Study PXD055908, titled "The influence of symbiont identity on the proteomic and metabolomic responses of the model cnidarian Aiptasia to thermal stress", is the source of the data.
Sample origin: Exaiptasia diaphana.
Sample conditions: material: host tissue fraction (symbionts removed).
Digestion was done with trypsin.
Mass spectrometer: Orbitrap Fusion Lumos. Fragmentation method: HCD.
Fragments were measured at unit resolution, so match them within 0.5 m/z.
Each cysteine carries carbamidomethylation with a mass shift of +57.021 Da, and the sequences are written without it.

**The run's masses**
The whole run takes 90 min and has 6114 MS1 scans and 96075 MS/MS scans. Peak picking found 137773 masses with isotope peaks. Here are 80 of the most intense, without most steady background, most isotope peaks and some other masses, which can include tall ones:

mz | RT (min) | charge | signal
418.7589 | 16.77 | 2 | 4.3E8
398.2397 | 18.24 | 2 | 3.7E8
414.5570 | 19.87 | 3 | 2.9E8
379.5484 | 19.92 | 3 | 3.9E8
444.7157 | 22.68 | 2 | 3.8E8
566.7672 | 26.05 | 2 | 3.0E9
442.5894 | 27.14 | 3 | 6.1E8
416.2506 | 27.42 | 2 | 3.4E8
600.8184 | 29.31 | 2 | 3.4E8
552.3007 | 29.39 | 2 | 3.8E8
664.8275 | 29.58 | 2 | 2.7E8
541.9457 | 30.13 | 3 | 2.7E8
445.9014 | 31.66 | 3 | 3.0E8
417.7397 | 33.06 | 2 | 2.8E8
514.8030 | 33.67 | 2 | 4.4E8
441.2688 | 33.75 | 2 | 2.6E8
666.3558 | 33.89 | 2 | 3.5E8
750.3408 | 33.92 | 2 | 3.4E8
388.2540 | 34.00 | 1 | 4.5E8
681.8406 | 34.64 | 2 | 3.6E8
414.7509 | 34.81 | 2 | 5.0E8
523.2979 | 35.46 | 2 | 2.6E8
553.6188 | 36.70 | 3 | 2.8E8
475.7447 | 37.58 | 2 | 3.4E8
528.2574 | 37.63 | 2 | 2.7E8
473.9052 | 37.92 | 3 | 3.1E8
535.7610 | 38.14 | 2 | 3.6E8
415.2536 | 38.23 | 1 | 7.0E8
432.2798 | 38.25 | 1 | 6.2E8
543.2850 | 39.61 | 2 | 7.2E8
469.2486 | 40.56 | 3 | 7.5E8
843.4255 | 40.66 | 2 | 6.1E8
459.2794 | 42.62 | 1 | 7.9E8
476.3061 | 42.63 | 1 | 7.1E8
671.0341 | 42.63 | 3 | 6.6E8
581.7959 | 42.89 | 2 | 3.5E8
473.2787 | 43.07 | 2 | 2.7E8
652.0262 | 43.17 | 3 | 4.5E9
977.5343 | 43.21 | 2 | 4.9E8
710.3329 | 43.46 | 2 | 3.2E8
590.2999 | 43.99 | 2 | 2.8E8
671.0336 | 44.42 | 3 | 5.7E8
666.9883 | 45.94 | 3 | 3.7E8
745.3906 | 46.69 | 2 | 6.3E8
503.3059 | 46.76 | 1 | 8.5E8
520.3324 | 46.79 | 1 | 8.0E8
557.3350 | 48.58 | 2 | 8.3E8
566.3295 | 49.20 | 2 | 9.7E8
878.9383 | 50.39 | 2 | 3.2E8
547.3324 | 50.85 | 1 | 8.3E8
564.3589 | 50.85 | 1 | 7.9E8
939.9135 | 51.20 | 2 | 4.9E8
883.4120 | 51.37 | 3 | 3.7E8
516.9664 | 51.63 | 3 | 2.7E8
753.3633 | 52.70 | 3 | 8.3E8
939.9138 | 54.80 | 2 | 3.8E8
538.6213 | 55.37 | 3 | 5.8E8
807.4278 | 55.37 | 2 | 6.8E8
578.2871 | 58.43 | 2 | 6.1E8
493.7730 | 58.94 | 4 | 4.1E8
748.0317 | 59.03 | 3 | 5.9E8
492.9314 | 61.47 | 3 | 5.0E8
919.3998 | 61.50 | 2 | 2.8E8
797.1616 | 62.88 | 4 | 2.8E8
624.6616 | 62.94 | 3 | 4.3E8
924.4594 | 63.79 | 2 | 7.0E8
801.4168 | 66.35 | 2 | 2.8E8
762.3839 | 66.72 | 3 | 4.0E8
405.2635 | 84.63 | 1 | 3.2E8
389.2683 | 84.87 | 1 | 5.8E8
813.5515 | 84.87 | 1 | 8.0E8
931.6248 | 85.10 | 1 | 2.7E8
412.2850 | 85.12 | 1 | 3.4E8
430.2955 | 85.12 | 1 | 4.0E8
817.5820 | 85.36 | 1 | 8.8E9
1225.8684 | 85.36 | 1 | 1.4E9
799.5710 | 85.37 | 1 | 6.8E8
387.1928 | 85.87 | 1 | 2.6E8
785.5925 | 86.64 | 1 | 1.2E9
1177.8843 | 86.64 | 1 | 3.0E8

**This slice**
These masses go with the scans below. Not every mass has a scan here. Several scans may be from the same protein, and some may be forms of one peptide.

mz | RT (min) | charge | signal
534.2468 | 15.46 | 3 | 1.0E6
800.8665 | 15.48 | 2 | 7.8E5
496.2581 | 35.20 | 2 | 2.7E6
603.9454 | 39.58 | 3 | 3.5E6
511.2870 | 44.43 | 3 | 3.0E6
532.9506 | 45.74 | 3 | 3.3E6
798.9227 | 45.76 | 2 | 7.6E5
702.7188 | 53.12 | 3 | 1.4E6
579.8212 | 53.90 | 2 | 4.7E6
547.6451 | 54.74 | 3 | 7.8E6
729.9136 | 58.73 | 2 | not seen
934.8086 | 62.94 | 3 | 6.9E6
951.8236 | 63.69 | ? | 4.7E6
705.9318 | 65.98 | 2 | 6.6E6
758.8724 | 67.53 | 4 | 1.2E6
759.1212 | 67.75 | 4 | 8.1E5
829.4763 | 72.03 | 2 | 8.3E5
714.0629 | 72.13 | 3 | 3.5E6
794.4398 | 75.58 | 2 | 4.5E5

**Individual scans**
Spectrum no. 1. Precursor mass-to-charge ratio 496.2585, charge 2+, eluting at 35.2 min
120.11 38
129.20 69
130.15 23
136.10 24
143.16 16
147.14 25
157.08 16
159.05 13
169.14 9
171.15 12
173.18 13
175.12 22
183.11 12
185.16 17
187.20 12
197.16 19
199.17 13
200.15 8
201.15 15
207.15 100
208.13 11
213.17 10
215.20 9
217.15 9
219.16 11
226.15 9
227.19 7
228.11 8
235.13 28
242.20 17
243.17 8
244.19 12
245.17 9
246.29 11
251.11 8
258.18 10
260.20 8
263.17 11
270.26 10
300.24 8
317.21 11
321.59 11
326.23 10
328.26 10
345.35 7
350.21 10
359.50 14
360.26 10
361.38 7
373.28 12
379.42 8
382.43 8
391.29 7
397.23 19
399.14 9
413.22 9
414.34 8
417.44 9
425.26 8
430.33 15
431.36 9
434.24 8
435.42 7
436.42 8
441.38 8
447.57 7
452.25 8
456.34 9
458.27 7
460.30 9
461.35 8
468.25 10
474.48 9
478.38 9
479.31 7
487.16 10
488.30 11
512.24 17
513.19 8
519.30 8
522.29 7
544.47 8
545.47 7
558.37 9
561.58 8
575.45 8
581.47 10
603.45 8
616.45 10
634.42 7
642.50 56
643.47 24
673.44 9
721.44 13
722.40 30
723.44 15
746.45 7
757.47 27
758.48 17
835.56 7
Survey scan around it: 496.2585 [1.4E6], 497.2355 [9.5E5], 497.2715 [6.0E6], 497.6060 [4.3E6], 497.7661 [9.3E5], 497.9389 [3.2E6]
Top hit: SFDPDLAVK (prob. 99%)
Source protein: Pentatricopeptide repeat-containing protein-mitochondrial domain-containing protein (A0A913XM94)
Fragment ions: 207.15: a2; 129.20: y1-H2O; 642.50: y6; 120.11: imm. F; 235.13: b2; 757.47: y7; 147.14: y1; 643.47: y6 13C; 758.48: y7 13C; 430.33: y4; 317.21: y3; 246.29: y2; 350.21: b3; 217.15: b2-H2O; 379.42: y7++; 300.24: y3-NH3; 746.45: b7

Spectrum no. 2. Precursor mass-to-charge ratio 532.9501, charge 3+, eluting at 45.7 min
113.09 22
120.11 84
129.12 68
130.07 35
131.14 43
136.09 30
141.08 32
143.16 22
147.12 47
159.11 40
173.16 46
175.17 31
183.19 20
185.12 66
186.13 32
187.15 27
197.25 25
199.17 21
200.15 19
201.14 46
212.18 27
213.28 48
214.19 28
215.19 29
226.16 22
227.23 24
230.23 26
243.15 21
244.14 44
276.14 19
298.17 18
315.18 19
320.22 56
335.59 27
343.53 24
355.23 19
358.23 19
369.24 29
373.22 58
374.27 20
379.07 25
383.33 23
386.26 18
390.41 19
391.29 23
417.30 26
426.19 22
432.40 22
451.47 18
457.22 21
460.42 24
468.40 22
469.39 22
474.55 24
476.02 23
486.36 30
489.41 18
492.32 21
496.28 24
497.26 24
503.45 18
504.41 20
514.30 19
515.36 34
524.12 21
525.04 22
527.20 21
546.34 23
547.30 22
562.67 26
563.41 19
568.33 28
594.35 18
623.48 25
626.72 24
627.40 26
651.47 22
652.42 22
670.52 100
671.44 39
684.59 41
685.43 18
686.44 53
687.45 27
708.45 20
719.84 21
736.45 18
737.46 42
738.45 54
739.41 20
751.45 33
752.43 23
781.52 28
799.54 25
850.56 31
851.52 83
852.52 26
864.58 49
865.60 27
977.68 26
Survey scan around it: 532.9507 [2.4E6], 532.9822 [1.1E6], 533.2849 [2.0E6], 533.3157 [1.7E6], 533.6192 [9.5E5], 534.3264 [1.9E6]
Top hit: GTADGAFLIQHLPEK (prob. 99%)
Source protein: Uncharacterized protein (A0A913XKJ7)
Fragment ions: 120.11: imm. F; 129.12: y1-H2O; 373.22: y3; 864.58: y7; 147.12: y1; 131.14: a2; 684.59: y12++; 159.11: b2; 751.45: y6; 141.08: b2-H2O; 486.36: y4; 865.60: y7 13C; 212.18: b3-H2O; 230.23: b3; 977.68: y8; 623.48: y5; 719.84: y13++; 374.27: y3 13C; 276.14: y2; 355.23: y3-H2O; 489.41: y8++

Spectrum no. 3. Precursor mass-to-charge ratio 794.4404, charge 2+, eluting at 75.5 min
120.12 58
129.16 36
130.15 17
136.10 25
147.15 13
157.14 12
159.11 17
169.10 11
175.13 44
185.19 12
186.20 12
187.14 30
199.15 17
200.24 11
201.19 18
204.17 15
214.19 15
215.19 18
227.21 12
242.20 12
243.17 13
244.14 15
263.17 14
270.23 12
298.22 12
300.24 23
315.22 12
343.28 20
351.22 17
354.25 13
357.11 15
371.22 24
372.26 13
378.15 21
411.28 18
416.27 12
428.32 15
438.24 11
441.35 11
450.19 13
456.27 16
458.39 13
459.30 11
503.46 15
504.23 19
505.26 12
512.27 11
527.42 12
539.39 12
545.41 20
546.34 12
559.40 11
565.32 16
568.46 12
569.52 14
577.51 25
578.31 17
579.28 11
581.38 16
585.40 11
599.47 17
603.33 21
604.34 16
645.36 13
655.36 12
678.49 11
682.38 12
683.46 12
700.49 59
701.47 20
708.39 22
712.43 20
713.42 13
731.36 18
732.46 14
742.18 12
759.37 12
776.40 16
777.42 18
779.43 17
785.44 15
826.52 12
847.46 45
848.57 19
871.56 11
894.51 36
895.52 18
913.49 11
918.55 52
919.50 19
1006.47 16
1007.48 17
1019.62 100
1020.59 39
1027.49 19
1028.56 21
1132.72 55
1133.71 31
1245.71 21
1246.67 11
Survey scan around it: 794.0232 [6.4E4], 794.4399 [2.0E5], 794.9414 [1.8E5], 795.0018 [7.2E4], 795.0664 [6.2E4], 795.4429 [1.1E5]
Top hit: GVGELLTAFPSILDR (prob. 99%)
Source protein: Uncharacterized protein (A0A913XKJ7)
Fragment ions: 1019.62: y9; 700.49: y6; 120.12: imm. F; 1132.72: y10; 918.55: y8; 847.46: y7; 175.13: y1; 1020.59: y9 13C; 129.16: a2; 1133.71: y10 13C; 603.33: y5; 1245.71: y11; 701.47: y6 13C; 343.28: b4; 848.57: y7 13C; 919.50: y8 13C; 456.27: b5; 785.44: p-H2O++; 428.32: a5; 214.19: b3; 569.52: b6; 315.22: a4; 157.14: b2; 438.24: b5-H2O; 1246.67: y11 13C; 585.40: y5-H2O

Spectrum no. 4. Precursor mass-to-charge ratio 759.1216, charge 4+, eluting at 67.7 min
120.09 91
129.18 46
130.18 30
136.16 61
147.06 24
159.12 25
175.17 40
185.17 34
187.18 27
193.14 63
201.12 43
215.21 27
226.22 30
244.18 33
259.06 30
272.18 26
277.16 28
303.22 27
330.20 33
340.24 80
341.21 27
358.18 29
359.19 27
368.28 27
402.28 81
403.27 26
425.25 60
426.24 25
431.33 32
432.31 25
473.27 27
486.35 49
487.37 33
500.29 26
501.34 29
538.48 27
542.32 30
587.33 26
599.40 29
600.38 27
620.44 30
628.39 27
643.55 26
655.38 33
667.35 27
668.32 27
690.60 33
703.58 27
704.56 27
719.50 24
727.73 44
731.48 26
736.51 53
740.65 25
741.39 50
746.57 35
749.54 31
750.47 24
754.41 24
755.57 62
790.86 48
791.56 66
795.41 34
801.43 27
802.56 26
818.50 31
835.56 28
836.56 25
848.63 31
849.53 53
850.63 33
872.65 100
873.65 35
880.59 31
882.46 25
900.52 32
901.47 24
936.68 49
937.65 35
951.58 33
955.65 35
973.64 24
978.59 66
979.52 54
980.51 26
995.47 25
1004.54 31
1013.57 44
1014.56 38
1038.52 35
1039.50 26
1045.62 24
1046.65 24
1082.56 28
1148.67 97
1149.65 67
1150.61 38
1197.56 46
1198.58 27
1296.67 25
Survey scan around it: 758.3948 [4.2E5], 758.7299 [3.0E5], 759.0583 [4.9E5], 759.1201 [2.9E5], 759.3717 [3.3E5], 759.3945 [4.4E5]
Top hit: SGNVEKLDGIFEYAEENVQDKTFFPR selected as M+1 (prob. 99%)
Source protein: Pentatricopeptide repeat-containing protein-mitochondrial domain-containing protein (A0A913XM94)
Fragment ions: 872.65: y14++; 120.09: imm. F; 136.16: imm. Y; 849.53: y21+++; 790.86: y13++; 1013.57: b10; 175.17: y1; 1038.52: y8; 795.41: y6; 900.52: b9; 259.06: b3; 358.18: b4; 667.35: y5; 587.33: a6; 272.18: y2; 1039.50: y8 13C; 995.47: b10-H2O; 882.46: b9-H2O or b16-H2O++

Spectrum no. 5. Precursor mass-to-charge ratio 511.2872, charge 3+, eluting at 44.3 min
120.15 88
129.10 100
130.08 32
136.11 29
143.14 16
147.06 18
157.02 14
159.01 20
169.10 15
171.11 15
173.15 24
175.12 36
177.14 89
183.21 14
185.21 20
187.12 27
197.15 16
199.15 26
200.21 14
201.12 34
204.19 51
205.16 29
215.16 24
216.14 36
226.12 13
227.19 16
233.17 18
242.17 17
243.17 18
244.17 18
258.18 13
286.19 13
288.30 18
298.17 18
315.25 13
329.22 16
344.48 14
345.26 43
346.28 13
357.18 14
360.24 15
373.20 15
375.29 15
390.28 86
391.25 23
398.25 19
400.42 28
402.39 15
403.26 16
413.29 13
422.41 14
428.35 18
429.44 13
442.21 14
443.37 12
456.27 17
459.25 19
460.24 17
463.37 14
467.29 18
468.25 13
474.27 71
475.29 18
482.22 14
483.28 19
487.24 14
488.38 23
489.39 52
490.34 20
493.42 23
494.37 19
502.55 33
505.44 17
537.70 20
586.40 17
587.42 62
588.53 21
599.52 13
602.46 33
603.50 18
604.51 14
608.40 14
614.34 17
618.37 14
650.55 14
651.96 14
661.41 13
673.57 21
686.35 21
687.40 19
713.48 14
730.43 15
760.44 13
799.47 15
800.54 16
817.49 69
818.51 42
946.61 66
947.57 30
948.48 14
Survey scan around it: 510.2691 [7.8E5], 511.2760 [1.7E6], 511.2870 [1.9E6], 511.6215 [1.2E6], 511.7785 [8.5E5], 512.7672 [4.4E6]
Top hit: TNELKPYVLEGLR (prob. 99%)
Source protein: Uncharacterized protein (A0A913XKJ7)
Fragment ions: 474.27: y4; 946.61: y8; 587.42: y5; 345.26: y3; 216.14: b2; 175.12: y1; 947.57: y8 13C; 136.11: imm. Y; 199.15: b2-NH3; 588.53: y5 13C; 475.29: y4 13C; 288.30: y2; 456.27: y4-H2O; 586.40: b5

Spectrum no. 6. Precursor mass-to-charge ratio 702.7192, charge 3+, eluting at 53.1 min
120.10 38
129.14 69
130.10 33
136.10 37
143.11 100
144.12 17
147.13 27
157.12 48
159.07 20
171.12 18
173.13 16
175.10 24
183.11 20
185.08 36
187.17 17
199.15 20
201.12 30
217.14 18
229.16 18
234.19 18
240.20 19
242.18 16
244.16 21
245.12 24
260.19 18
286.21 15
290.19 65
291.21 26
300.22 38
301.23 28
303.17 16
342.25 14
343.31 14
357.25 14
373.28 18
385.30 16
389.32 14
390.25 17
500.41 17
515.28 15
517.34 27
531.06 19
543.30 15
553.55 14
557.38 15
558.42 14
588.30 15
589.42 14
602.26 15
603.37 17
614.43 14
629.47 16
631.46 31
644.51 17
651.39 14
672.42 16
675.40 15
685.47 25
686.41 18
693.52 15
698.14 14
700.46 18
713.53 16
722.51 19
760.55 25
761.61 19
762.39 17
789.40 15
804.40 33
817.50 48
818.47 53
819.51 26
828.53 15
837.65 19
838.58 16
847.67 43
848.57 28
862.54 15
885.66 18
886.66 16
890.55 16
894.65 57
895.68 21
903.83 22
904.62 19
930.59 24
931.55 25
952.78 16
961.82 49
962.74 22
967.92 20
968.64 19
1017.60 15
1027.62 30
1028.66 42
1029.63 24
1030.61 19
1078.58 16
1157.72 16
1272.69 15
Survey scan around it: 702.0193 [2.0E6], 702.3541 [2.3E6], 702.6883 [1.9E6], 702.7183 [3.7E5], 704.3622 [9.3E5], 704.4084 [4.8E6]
Top hit: ALDLSYGTRQPELSTTIIK (prob. 99%)
Source protein: Pentatricopeptide repeat-containing protein-mitochondrial domain-containing protein (A0A913XM94)
Fragment ions: 129.14: y1-H2O; 961.82: y17++; 157.12: a2; 847.67: y15++; 300.22: b3; 136.10: imm. Y; 185.08: b2; 804.40: y14++; 147.13: y1; 722.51: y13++; 373.28: y3; 260.19: y2; 500.41: b5; 242.18: y2-H2O; 553.55: b10++

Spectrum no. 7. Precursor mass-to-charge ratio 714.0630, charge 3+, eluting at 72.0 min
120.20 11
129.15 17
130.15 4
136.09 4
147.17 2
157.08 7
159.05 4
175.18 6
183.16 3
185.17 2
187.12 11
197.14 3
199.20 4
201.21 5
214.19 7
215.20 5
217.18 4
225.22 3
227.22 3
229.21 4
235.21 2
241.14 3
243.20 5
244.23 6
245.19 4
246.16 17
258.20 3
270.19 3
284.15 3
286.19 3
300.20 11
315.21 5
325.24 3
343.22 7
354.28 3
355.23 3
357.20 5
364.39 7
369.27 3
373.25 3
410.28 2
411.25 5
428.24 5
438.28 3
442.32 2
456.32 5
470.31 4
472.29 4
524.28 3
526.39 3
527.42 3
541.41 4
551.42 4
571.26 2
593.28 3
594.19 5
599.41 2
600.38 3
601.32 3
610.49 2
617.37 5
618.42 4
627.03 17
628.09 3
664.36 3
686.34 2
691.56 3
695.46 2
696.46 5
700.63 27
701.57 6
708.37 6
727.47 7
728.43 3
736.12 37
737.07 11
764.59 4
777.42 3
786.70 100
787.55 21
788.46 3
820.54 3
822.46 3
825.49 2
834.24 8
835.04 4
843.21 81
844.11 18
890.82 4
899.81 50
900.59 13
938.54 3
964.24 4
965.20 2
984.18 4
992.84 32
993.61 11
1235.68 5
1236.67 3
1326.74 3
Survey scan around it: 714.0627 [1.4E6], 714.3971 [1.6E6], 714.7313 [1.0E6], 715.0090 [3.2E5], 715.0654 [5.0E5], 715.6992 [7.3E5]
Compared with scan 3, the neutral mass is about 552.30 Da heavier. The peaks in common include scan 3's b3, b4, b5 and y1.
Top hit: GVGELLTAFPSILDRVPEAR (prob. 99%)
Source protein: Uncharacterized protein (A0A913XKJ7)
Fragment ions: 786.70: y14++; 843.21: y15++; 899.81: y16++; 736.12: y13++; 992.84: y18++; 700.63: y12++; 246.16: y2; 627.03: y11++; 129.15: a2; 120.20: imm. F; 343.22: b4; 214.19: b3; 727.47: y6; 175.18: y1; 456.32: b5; 357.20: y3-H2O; 472.29: y4; 438.28: b5-H2O; 325.24: b4-H2O; 728.43: y6 13C; 825.49: y7-NH3

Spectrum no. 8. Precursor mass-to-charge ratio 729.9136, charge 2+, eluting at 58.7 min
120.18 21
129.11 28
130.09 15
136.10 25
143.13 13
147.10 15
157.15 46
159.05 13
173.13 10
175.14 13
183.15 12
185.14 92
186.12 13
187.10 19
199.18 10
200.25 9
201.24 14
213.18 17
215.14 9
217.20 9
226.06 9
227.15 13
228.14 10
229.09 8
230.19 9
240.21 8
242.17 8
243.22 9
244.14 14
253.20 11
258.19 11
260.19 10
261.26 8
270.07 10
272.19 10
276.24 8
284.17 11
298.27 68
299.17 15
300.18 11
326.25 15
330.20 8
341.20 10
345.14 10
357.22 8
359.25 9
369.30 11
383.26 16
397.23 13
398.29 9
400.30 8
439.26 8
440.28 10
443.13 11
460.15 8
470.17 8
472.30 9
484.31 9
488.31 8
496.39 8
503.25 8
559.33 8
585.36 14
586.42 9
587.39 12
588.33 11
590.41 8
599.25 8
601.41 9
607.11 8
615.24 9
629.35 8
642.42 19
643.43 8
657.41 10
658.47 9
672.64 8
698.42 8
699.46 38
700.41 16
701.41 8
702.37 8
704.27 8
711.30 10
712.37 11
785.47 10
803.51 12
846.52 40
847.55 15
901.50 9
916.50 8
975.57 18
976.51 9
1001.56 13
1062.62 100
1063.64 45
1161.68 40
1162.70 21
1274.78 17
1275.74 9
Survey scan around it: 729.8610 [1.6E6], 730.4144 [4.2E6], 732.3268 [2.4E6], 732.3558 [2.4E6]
Top hit: AILVSEFGGPEVLK (prob. 99%)
Source protein: Enoyl reductase (ER) domain-containing protein (A0A913XLA6)
Fragment ions: 1062.62: y10; 185.14: b2; 298.27: b3; 157.15: a2; 1063.64: y10 13C; 1161.68: y11; 846.52: y8; 699.46: y7; 129.11: y1-H2O; 120.18: imm. F; 1162.70: y11 13C; 642.42: y6; 975.57: y9; 1274.78: y12; 700.41: y7 13C; 147.10: y1; 847.55: y8 13C; 585.36: y5; 397.23: b4; 369.30: a4; 260.19: y2; 976.51: y9 13C; 359.25: y3; 1275.74: y12 13C; 243.22: y2-NH3; 484.31: b5; 643.43: y6 13C; 488.31: y4

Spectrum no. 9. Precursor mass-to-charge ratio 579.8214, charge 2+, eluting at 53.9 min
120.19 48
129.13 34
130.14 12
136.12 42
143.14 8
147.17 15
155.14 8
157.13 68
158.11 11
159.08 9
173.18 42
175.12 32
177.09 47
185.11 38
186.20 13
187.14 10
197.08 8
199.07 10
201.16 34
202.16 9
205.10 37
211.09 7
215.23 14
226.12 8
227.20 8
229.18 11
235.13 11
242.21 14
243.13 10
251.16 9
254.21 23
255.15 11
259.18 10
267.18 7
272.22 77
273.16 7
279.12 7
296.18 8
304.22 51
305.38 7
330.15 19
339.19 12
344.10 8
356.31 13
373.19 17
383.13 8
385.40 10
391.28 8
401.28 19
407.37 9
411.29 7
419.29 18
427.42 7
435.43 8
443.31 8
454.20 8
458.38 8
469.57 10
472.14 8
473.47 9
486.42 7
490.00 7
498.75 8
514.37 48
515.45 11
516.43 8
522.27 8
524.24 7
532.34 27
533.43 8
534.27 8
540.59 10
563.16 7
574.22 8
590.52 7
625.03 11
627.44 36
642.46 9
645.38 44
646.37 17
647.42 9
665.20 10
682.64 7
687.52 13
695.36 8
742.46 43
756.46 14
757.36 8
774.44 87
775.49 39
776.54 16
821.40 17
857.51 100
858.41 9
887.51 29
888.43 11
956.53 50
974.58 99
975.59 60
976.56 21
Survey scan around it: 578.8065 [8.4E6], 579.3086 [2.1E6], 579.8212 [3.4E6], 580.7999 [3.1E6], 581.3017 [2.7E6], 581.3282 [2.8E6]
Top hit: ALSIELLDER (prob. 99%)
Source protein: Uncharacterized protein (A0A913X8K2)
Fragment ions: 974.58: y8; 774.44: y6; 272.22: b3; 157.13: a2 or y1-H2O; 975.59: y8 13C; 304.22: y2; 514.37: b5; 645.38: y5; 775.49: y6 13C; 185.11: b2; 627.44: b6; 175.12: y1; 887.51: y7; 532.34: y4; 254.21: b3-H2O; 419.29: y3; 646.37: y5 13C; 756.46: y6-H2O; 888.43: y7 13C; 515.45: b5 13C; 385.40: b4; 533.43: y4 13C; 486.42: a5

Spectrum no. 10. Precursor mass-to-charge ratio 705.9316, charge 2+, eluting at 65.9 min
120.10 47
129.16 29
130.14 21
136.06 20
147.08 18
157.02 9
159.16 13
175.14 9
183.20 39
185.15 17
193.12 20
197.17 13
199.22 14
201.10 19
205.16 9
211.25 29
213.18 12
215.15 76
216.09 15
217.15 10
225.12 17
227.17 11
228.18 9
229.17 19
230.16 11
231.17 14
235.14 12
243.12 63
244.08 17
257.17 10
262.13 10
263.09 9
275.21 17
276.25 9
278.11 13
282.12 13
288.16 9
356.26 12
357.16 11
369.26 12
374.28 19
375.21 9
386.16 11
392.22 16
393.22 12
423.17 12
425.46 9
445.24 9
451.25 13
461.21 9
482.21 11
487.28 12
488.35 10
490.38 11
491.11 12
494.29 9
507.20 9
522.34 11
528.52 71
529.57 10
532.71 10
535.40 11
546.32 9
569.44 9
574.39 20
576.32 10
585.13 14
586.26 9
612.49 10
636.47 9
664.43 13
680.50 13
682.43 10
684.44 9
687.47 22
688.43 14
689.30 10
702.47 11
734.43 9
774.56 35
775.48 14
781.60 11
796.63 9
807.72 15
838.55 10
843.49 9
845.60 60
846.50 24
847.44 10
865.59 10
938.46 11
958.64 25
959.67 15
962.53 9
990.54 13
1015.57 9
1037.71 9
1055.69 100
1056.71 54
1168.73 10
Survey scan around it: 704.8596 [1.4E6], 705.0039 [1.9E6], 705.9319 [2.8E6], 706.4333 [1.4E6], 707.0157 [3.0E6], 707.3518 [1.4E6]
Top hit: EILPLASLSIVGAK (prob. 99%)
Source protein: Uncharacterized protein (A0A913XKJ7)
Fragment ions: 1055.69: y11; 215.15: a2; 528.52: y11++; 243.12: b2; 845.60: y9; 1056.71: y11 13C; 774.56: y8; 129.16: y1-H2O; 958.64: y10; 846.50: y9 13C; 687.47: y7; 574.39: y6; 374.28: y4; 147.08: y1; 275.21: y3; 225.12: b2-H2O; 959.67: y10 13C; 775.48: y8 13C; 356.26: b3; 487.28: y5; 257.17: y3-H2O; 1168.73: y12; 1037.71: b10 or y11-H2O

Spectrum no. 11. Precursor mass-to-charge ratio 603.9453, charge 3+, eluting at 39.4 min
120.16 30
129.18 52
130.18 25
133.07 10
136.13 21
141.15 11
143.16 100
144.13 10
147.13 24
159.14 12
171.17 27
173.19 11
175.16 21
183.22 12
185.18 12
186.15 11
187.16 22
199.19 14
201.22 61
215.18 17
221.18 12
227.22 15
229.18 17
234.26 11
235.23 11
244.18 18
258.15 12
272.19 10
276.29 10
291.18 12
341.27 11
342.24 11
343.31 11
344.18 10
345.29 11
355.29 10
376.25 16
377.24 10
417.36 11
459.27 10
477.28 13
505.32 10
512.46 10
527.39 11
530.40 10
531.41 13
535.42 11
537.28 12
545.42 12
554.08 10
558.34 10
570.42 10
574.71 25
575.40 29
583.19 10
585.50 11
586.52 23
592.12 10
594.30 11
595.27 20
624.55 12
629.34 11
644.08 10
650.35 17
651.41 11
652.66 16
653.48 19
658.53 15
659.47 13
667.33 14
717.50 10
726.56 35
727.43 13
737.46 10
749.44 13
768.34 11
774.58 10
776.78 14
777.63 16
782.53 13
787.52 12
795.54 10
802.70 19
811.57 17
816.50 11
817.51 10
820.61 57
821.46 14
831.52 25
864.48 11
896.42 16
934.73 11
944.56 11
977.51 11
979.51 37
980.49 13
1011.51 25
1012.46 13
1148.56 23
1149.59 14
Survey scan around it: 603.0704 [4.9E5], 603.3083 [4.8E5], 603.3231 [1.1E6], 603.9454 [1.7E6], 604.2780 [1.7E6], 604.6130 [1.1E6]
Top hit: GLSTFGVHDTGTCWGSK (prob. 99%)
Source protein: Uncharacterized protein (A0A913X8K2)
Fragment ions: 143.16: a2; 820.61: y15++; 129.18: y1-H2O; 726.56: y13++; 120.16: imm. F; 171.17: b2; 574.71: y10++; 1011.51: y9; 147.13: y1; 1148.56: y10; 896.42: y8; 1149.59: y10 13C; 667.33: b13++; 477.28: y4; 1012.46: y9 13C; 624.55: y11++; 291.18: y3; 159.14: imm. W; 258.15: b3; 234.26: y2; 341.27: b4-H2O; 795.54: y7

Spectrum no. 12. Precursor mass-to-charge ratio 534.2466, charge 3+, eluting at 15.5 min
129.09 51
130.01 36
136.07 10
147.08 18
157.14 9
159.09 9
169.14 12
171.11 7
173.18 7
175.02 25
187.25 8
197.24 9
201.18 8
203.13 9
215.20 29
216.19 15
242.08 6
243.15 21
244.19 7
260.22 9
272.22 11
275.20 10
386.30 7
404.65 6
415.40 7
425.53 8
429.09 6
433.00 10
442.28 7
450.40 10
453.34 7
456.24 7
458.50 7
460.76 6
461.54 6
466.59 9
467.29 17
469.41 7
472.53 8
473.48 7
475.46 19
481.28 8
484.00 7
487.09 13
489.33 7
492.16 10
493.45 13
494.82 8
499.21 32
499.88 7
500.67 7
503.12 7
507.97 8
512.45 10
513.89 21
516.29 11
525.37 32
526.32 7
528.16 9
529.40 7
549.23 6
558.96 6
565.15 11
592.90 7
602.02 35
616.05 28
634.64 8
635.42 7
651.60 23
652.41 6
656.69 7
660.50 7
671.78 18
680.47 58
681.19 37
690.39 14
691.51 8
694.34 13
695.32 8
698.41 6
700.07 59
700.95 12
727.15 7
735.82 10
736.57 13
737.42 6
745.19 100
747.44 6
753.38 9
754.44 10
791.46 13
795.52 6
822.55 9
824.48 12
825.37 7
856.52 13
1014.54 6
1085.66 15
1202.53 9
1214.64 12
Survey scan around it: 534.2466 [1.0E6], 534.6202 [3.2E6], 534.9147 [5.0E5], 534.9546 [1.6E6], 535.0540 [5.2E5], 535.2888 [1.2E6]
Top hit: TTPVGCYKEDTSSR (prob. 99%)
Source protein: Uncharacterized protein (A0A913X8K2)
Fragment ions: 700.07: y12++; 602.02: y10++; 175.02: y1 or a2; 651.60: y11++; 493.45: y8++; 694.34: y6; 565.15: y5; 272.22: a3; 136.07: imm. Y; 450.40: y4; 822.55: y7; 203.13: b2; 1202.53: y10; 157.14: y1-H2O; 695.32: y6 13C; 456.24: b5

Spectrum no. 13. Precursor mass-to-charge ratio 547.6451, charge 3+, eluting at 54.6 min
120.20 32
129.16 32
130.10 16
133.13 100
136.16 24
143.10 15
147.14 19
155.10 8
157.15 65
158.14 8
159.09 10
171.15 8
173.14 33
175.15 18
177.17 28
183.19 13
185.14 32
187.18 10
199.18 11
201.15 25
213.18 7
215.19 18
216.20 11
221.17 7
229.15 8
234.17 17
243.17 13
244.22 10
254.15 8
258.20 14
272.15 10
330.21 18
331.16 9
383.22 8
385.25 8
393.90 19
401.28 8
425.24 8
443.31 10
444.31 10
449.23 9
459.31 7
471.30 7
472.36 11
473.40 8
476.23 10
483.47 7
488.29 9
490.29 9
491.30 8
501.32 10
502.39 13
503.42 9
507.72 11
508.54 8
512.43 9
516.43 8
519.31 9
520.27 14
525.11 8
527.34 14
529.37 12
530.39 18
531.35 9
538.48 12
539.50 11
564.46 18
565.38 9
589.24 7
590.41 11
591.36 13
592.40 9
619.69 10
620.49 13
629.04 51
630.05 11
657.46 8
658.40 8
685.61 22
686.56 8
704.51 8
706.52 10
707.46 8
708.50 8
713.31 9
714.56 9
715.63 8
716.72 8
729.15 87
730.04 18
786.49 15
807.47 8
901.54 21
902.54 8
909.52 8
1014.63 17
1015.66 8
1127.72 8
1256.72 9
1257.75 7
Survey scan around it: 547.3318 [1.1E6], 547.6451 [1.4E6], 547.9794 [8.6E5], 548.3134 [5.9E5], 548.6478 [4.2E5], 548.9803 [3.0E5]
Against scan 9, the neutral mass is about 482.29 Da heavier. The peaks in common include scan 9's b2, b3 and b4. Shifted by that mass: that scan's y1 to 657.46 (y6 here), y2 to 786.49 (y7 here), y3 to 901.54 (y8 here), y4 to 1014.63 (y9 here), y5 to 1127.72 (y10 here).
Top hit: ALSIELLDERGPLSK (prob. 99%)
Source protein: Uncharacterized protein (A0A913X8K2)
Fragment ions: 729.15: y13++; 157.15: a2; 629.04: y11++; 185.14: b2; 129.16: y1-H2O; 685.61: y12++; 901.54: y8; 393.90: y7++; 147.14: y1; 330.21: y3-NH3; 564.46: y10++; 1014.63: y9; 234.17: y2; 786.49: y7; 507.72: y9++; 590.41: b11-H2O++; 444.31: y4; 272.15: b3; 501.32: y5; 1256.72: y11; 657.46: y6; 1127.72: y10; 902.54: y8 13C; 1015.66: y9 13C; 385.25: b4; 704.51: b13++; 254.15: b3-H2O; 1257.75: y11 13C

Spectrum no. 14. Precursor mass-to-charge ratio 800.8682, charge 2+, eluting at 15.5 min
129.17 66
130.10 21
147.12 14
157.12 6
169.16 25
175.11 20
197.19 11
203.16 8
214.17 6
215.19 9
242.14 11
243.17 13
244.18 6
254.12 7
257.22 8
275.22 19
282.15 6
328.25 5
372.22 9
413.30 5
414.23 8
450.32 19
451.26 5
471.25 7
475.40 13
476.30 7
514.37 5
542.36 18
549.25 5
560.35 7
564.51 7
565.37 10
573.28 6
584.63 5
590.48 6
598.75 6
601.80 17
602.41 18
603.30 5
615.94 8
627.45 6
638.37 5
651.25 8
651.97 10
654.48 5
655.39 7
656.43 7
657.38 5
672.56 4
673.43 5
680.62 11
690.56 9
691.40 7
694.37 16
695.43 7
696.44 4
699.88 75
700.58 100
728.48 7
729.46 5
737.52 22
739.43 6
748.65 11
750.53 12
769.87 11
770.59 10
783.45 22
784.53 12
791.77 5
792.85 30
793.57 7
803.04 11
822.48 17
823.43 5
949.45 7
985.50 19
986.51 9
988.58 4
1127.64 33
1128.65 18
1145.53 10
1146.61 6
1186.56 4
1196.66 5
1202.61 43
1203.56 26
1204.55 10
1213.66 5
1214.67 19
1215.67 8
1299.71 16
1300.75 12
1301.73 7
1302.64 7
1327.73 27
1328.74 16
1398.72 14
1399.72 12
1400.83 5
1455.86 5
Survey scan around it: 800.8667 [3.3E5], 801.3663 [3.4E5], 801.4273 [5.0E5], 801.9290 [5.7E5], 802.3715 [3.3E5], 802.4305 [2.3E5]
The same neutral mass as scan 12, in a different charge state and at about the same time. Recurring here: that scan's b2, y4, y5, y6, y7, y10, y10++ and y12++.
Top hit: TTPVGCYKEDTSSR (prob. 99%)
Source protein: Uncharacterized protein (A0A913X8K2)
Fragment ions: 699.88: y12++; 1202.61: y10; 1203.56: y10 13C; 175.11: y1 or a2; 450.32: y4; 985.50: y8; 601.80: y10++; 822.48: y7; 694.37: y6; 1398.72: y12; 1399.72: y12 13C; 750.53: y13++; 1145.53: y9; 565.37: y5; 986.51: y8 13C; 203.16: b2; 695.43: y6 13C; 1146.61: y9 13C; 573.28: y9++; 282.15: b3-H2O; 157.12: y1-H2O; 823.43: y7 13C; 451.26: y4 13C

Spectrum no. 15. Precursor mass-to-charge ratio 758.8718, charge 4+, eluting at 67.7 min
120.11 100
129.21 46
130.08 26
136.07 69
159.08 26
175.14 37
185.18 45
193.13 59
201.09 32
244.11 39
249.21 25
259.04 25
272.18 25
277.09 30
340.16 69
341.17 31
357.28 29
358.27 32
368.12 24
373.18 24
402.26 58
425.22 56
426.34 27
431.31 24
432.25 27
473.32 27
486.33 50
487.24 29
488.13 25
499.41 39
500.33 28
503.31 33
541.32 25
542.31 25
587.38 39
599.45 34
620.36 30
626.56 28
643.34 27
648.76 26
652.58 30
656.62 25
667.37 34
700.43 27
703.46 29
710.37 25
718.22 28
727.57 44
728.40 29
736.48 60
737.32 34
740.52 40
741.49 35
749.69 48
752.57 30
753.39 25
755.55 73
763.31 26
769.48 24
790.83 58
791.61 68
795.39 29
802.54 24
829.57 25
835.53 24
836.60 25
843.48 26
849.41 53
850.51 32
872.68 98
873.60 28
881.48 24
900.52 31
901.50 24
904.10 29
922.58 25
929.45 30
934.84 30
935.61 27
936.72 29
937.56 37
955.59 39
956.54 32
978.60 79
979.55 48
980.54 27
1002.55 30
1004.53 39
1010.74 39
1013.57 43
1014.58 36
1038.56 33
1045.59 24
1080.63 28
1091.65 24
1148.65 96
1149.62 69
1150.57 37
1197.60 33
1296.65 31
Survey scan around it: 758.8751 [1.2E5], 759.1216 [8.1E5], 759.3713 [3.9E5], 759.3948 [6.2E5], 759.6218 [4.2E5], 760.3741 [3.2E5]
Top hit: SGNVEKLDGIFEYAEENVQDKTFFPR (prob. 99%)
Source protein: Pentatricopeptide repeat-containing protein-mitochondrial domain-containing protein (A0A913XM94)
Fragment ions: 120.11: imm. F; 872.68: y14++; 136.07: imm. Y; 790.83: y13++; 1013.57: b10; 1010.74: y16++; 175.14: y1; 667.37: y5; 1038.56: y8; 358.27: b4; 900.52: b9; 795.39: y6; 626.56: y10++; 700.43: a7; 843.48: b8; 259.04: b3; 710.37: b7-H2O; 272.18: y2

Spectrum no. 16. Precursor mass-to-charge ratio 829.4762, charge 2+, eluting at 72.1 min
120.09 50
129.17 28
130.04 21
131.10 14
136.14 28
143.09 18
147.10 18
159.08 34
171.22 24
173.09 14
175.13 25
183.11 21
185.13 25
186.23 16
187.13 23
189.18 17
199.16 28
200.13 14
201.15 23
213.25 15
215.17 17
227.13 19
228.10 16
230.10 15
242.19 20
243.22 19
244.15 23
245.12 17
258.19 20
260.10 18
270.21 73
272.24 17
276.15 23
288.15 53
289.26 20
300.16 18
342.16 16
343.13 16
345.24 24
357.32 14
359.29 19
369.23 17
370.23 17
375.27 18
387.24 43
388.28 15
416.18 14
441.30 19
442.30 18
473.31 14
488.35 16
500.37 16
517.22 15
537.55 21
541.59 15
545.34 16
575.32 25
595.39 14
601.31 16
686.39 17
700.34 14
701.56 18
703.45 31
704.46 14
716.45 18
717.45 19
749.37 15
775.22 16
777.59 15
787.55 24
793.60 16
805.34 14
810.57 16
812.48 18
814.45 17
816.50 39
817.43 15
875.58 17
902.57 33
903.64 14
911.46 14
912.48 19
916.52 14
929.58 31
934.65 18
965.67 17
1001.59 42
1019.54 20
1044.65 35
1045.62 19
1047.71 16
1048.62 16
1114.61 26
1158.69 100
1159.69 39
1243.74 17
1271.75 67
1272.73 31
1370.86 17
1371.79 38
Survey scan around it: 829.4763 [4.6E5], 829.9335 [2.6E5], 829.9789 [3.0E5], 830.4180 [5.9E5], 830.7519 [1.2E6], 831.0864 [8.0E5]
Top hit: STVVINDLLQSIVTR (prob. 99%)
Source protein: F5/8 type C domain-containing protein (A0A913XQM9)
Fragment ions: 1158.69: y10; 270.21: b3-H2O; 1271.75: y11; 288.15: b3; 387.24: b4; 816.50: y7; 1159.69: y10 13C; 1044.65: y9; 703.45: y6; 929.58: y8; 1272.73: y11 13C; 575.32: y5; 175.13: y1; 276.15: y2; 258.19: y2-H2O; 1045.62: y9 13C; 359.29: a4; 375.27: y3; 260.10: a3; 1370.86: y12; 189.18: b2; 686.39: y6-NH3 or y12++; 369.23: b4-H2O; 500.37: b5; 488.35: y4; 388.28: b4 13C; 817.43: y7 13C; 704.46: y6 13C

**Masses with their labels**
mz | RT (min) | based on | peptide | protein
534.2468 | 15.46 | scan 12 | TTPVGCYKEDTSSR | Uncharacterized protein (A0A913X8K2)
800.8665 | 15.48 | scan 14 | TTPVGCYKEDTSSR | Uncharacterized protein (A0A913X8K2)
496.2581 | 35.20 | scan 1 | SFDPDLAVK | Pentatricopeptide repeat-containing protein-mitochondrial domain-containing protein (A0A913XM94)
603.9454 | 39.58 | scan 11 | GLSTFGVHDTGTCWGSK | Uncharacterized protein (A0A913X8K2)
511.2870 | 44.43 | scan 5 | TNELKPYVLEGLR | Uncharacterized protein (A0A913XKJ7)
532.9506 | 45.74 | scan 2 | GTADGAFLIQHLPEK | Uncharacterized protein (A0A913XKJ7)
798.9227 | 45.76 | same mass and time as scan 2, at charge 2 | GTADGAFLIQHLPEK | Uncharacterized protein (A0A913XKJ7)
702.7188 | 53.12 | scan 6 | ALDLSYGTRQPELSTTIIK | Pentatricopeptide repeat-containing protein-mitochondrial domain-containing protein (A0A913XM94)
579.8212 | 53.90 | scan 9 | ALSIELLDER | Uncharacterized protein (A0A913X8K2)
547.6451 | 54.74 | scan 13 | ALSIELLDERGPLSK | Uncharacterized protein (A0A913X8K2)
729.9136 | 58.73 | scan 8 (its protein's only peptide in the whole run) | AILVSEFGGPEVLK | Enoyl reductase (ER) domain-containing protein (A0A913XLA6) (rests on one peptide)
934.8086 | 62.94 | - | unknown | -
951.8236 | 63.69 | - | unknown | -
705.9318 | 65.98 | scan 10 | EILPLASLSIVGAK | Uncharacterized protein (A0A913XKJ7)
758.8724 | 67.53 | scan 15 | SGNVEKLDGIFEYAEENVQDKTFFPR | Pentatricopeptide repeat-containing protein-mitochondrial domain-containing protein (A0A913XM94)
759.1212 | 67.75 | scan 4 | SGNVEKLDGIFEYAEENVQDKTFFPR selected as M+1 | Pentatricopeptide repeat-containing protein-mitochondrial domain-containing protein (A0A913XM94)
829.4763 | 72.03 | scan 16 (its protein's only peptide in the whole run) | STVVINDLLQSIVTR | F5/8 type C domain-containing protein (A0A913XQM9) (rests on one peptide)
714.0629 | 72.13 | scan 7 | GVGELLTAFPSILDRVPEAR | Uncharacterized protein (A0A913XKJ7)
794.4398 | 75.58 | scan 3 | GVGELLTAFPSILDR | Uncharacterized protein (A0A913XKJ7)

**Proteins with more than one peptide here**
- Scans 1, 4, 6 and 15: 3 peptides of Pentatricopeptide repeat-containing protein-mitochondrial domain-containing protein (A0A913XM94). These scans cover residues 416-434, 525-550 and 559-567 of its 1075 residues.
- Scans 2, 3, 5, 7 and 10: 5 peptides of Uncharacterized protein (A0A913XKJ7). These scans cover residues 166-178, 311-330, 402-415 and 471-485 of its 538 residues.
- Scans 9, 11, 12, 13 and 14: 4 peptides of Uncharacterized protein (A0A913X8K2). These scans cover residues 287-315 and 348-364 of its 434 residues.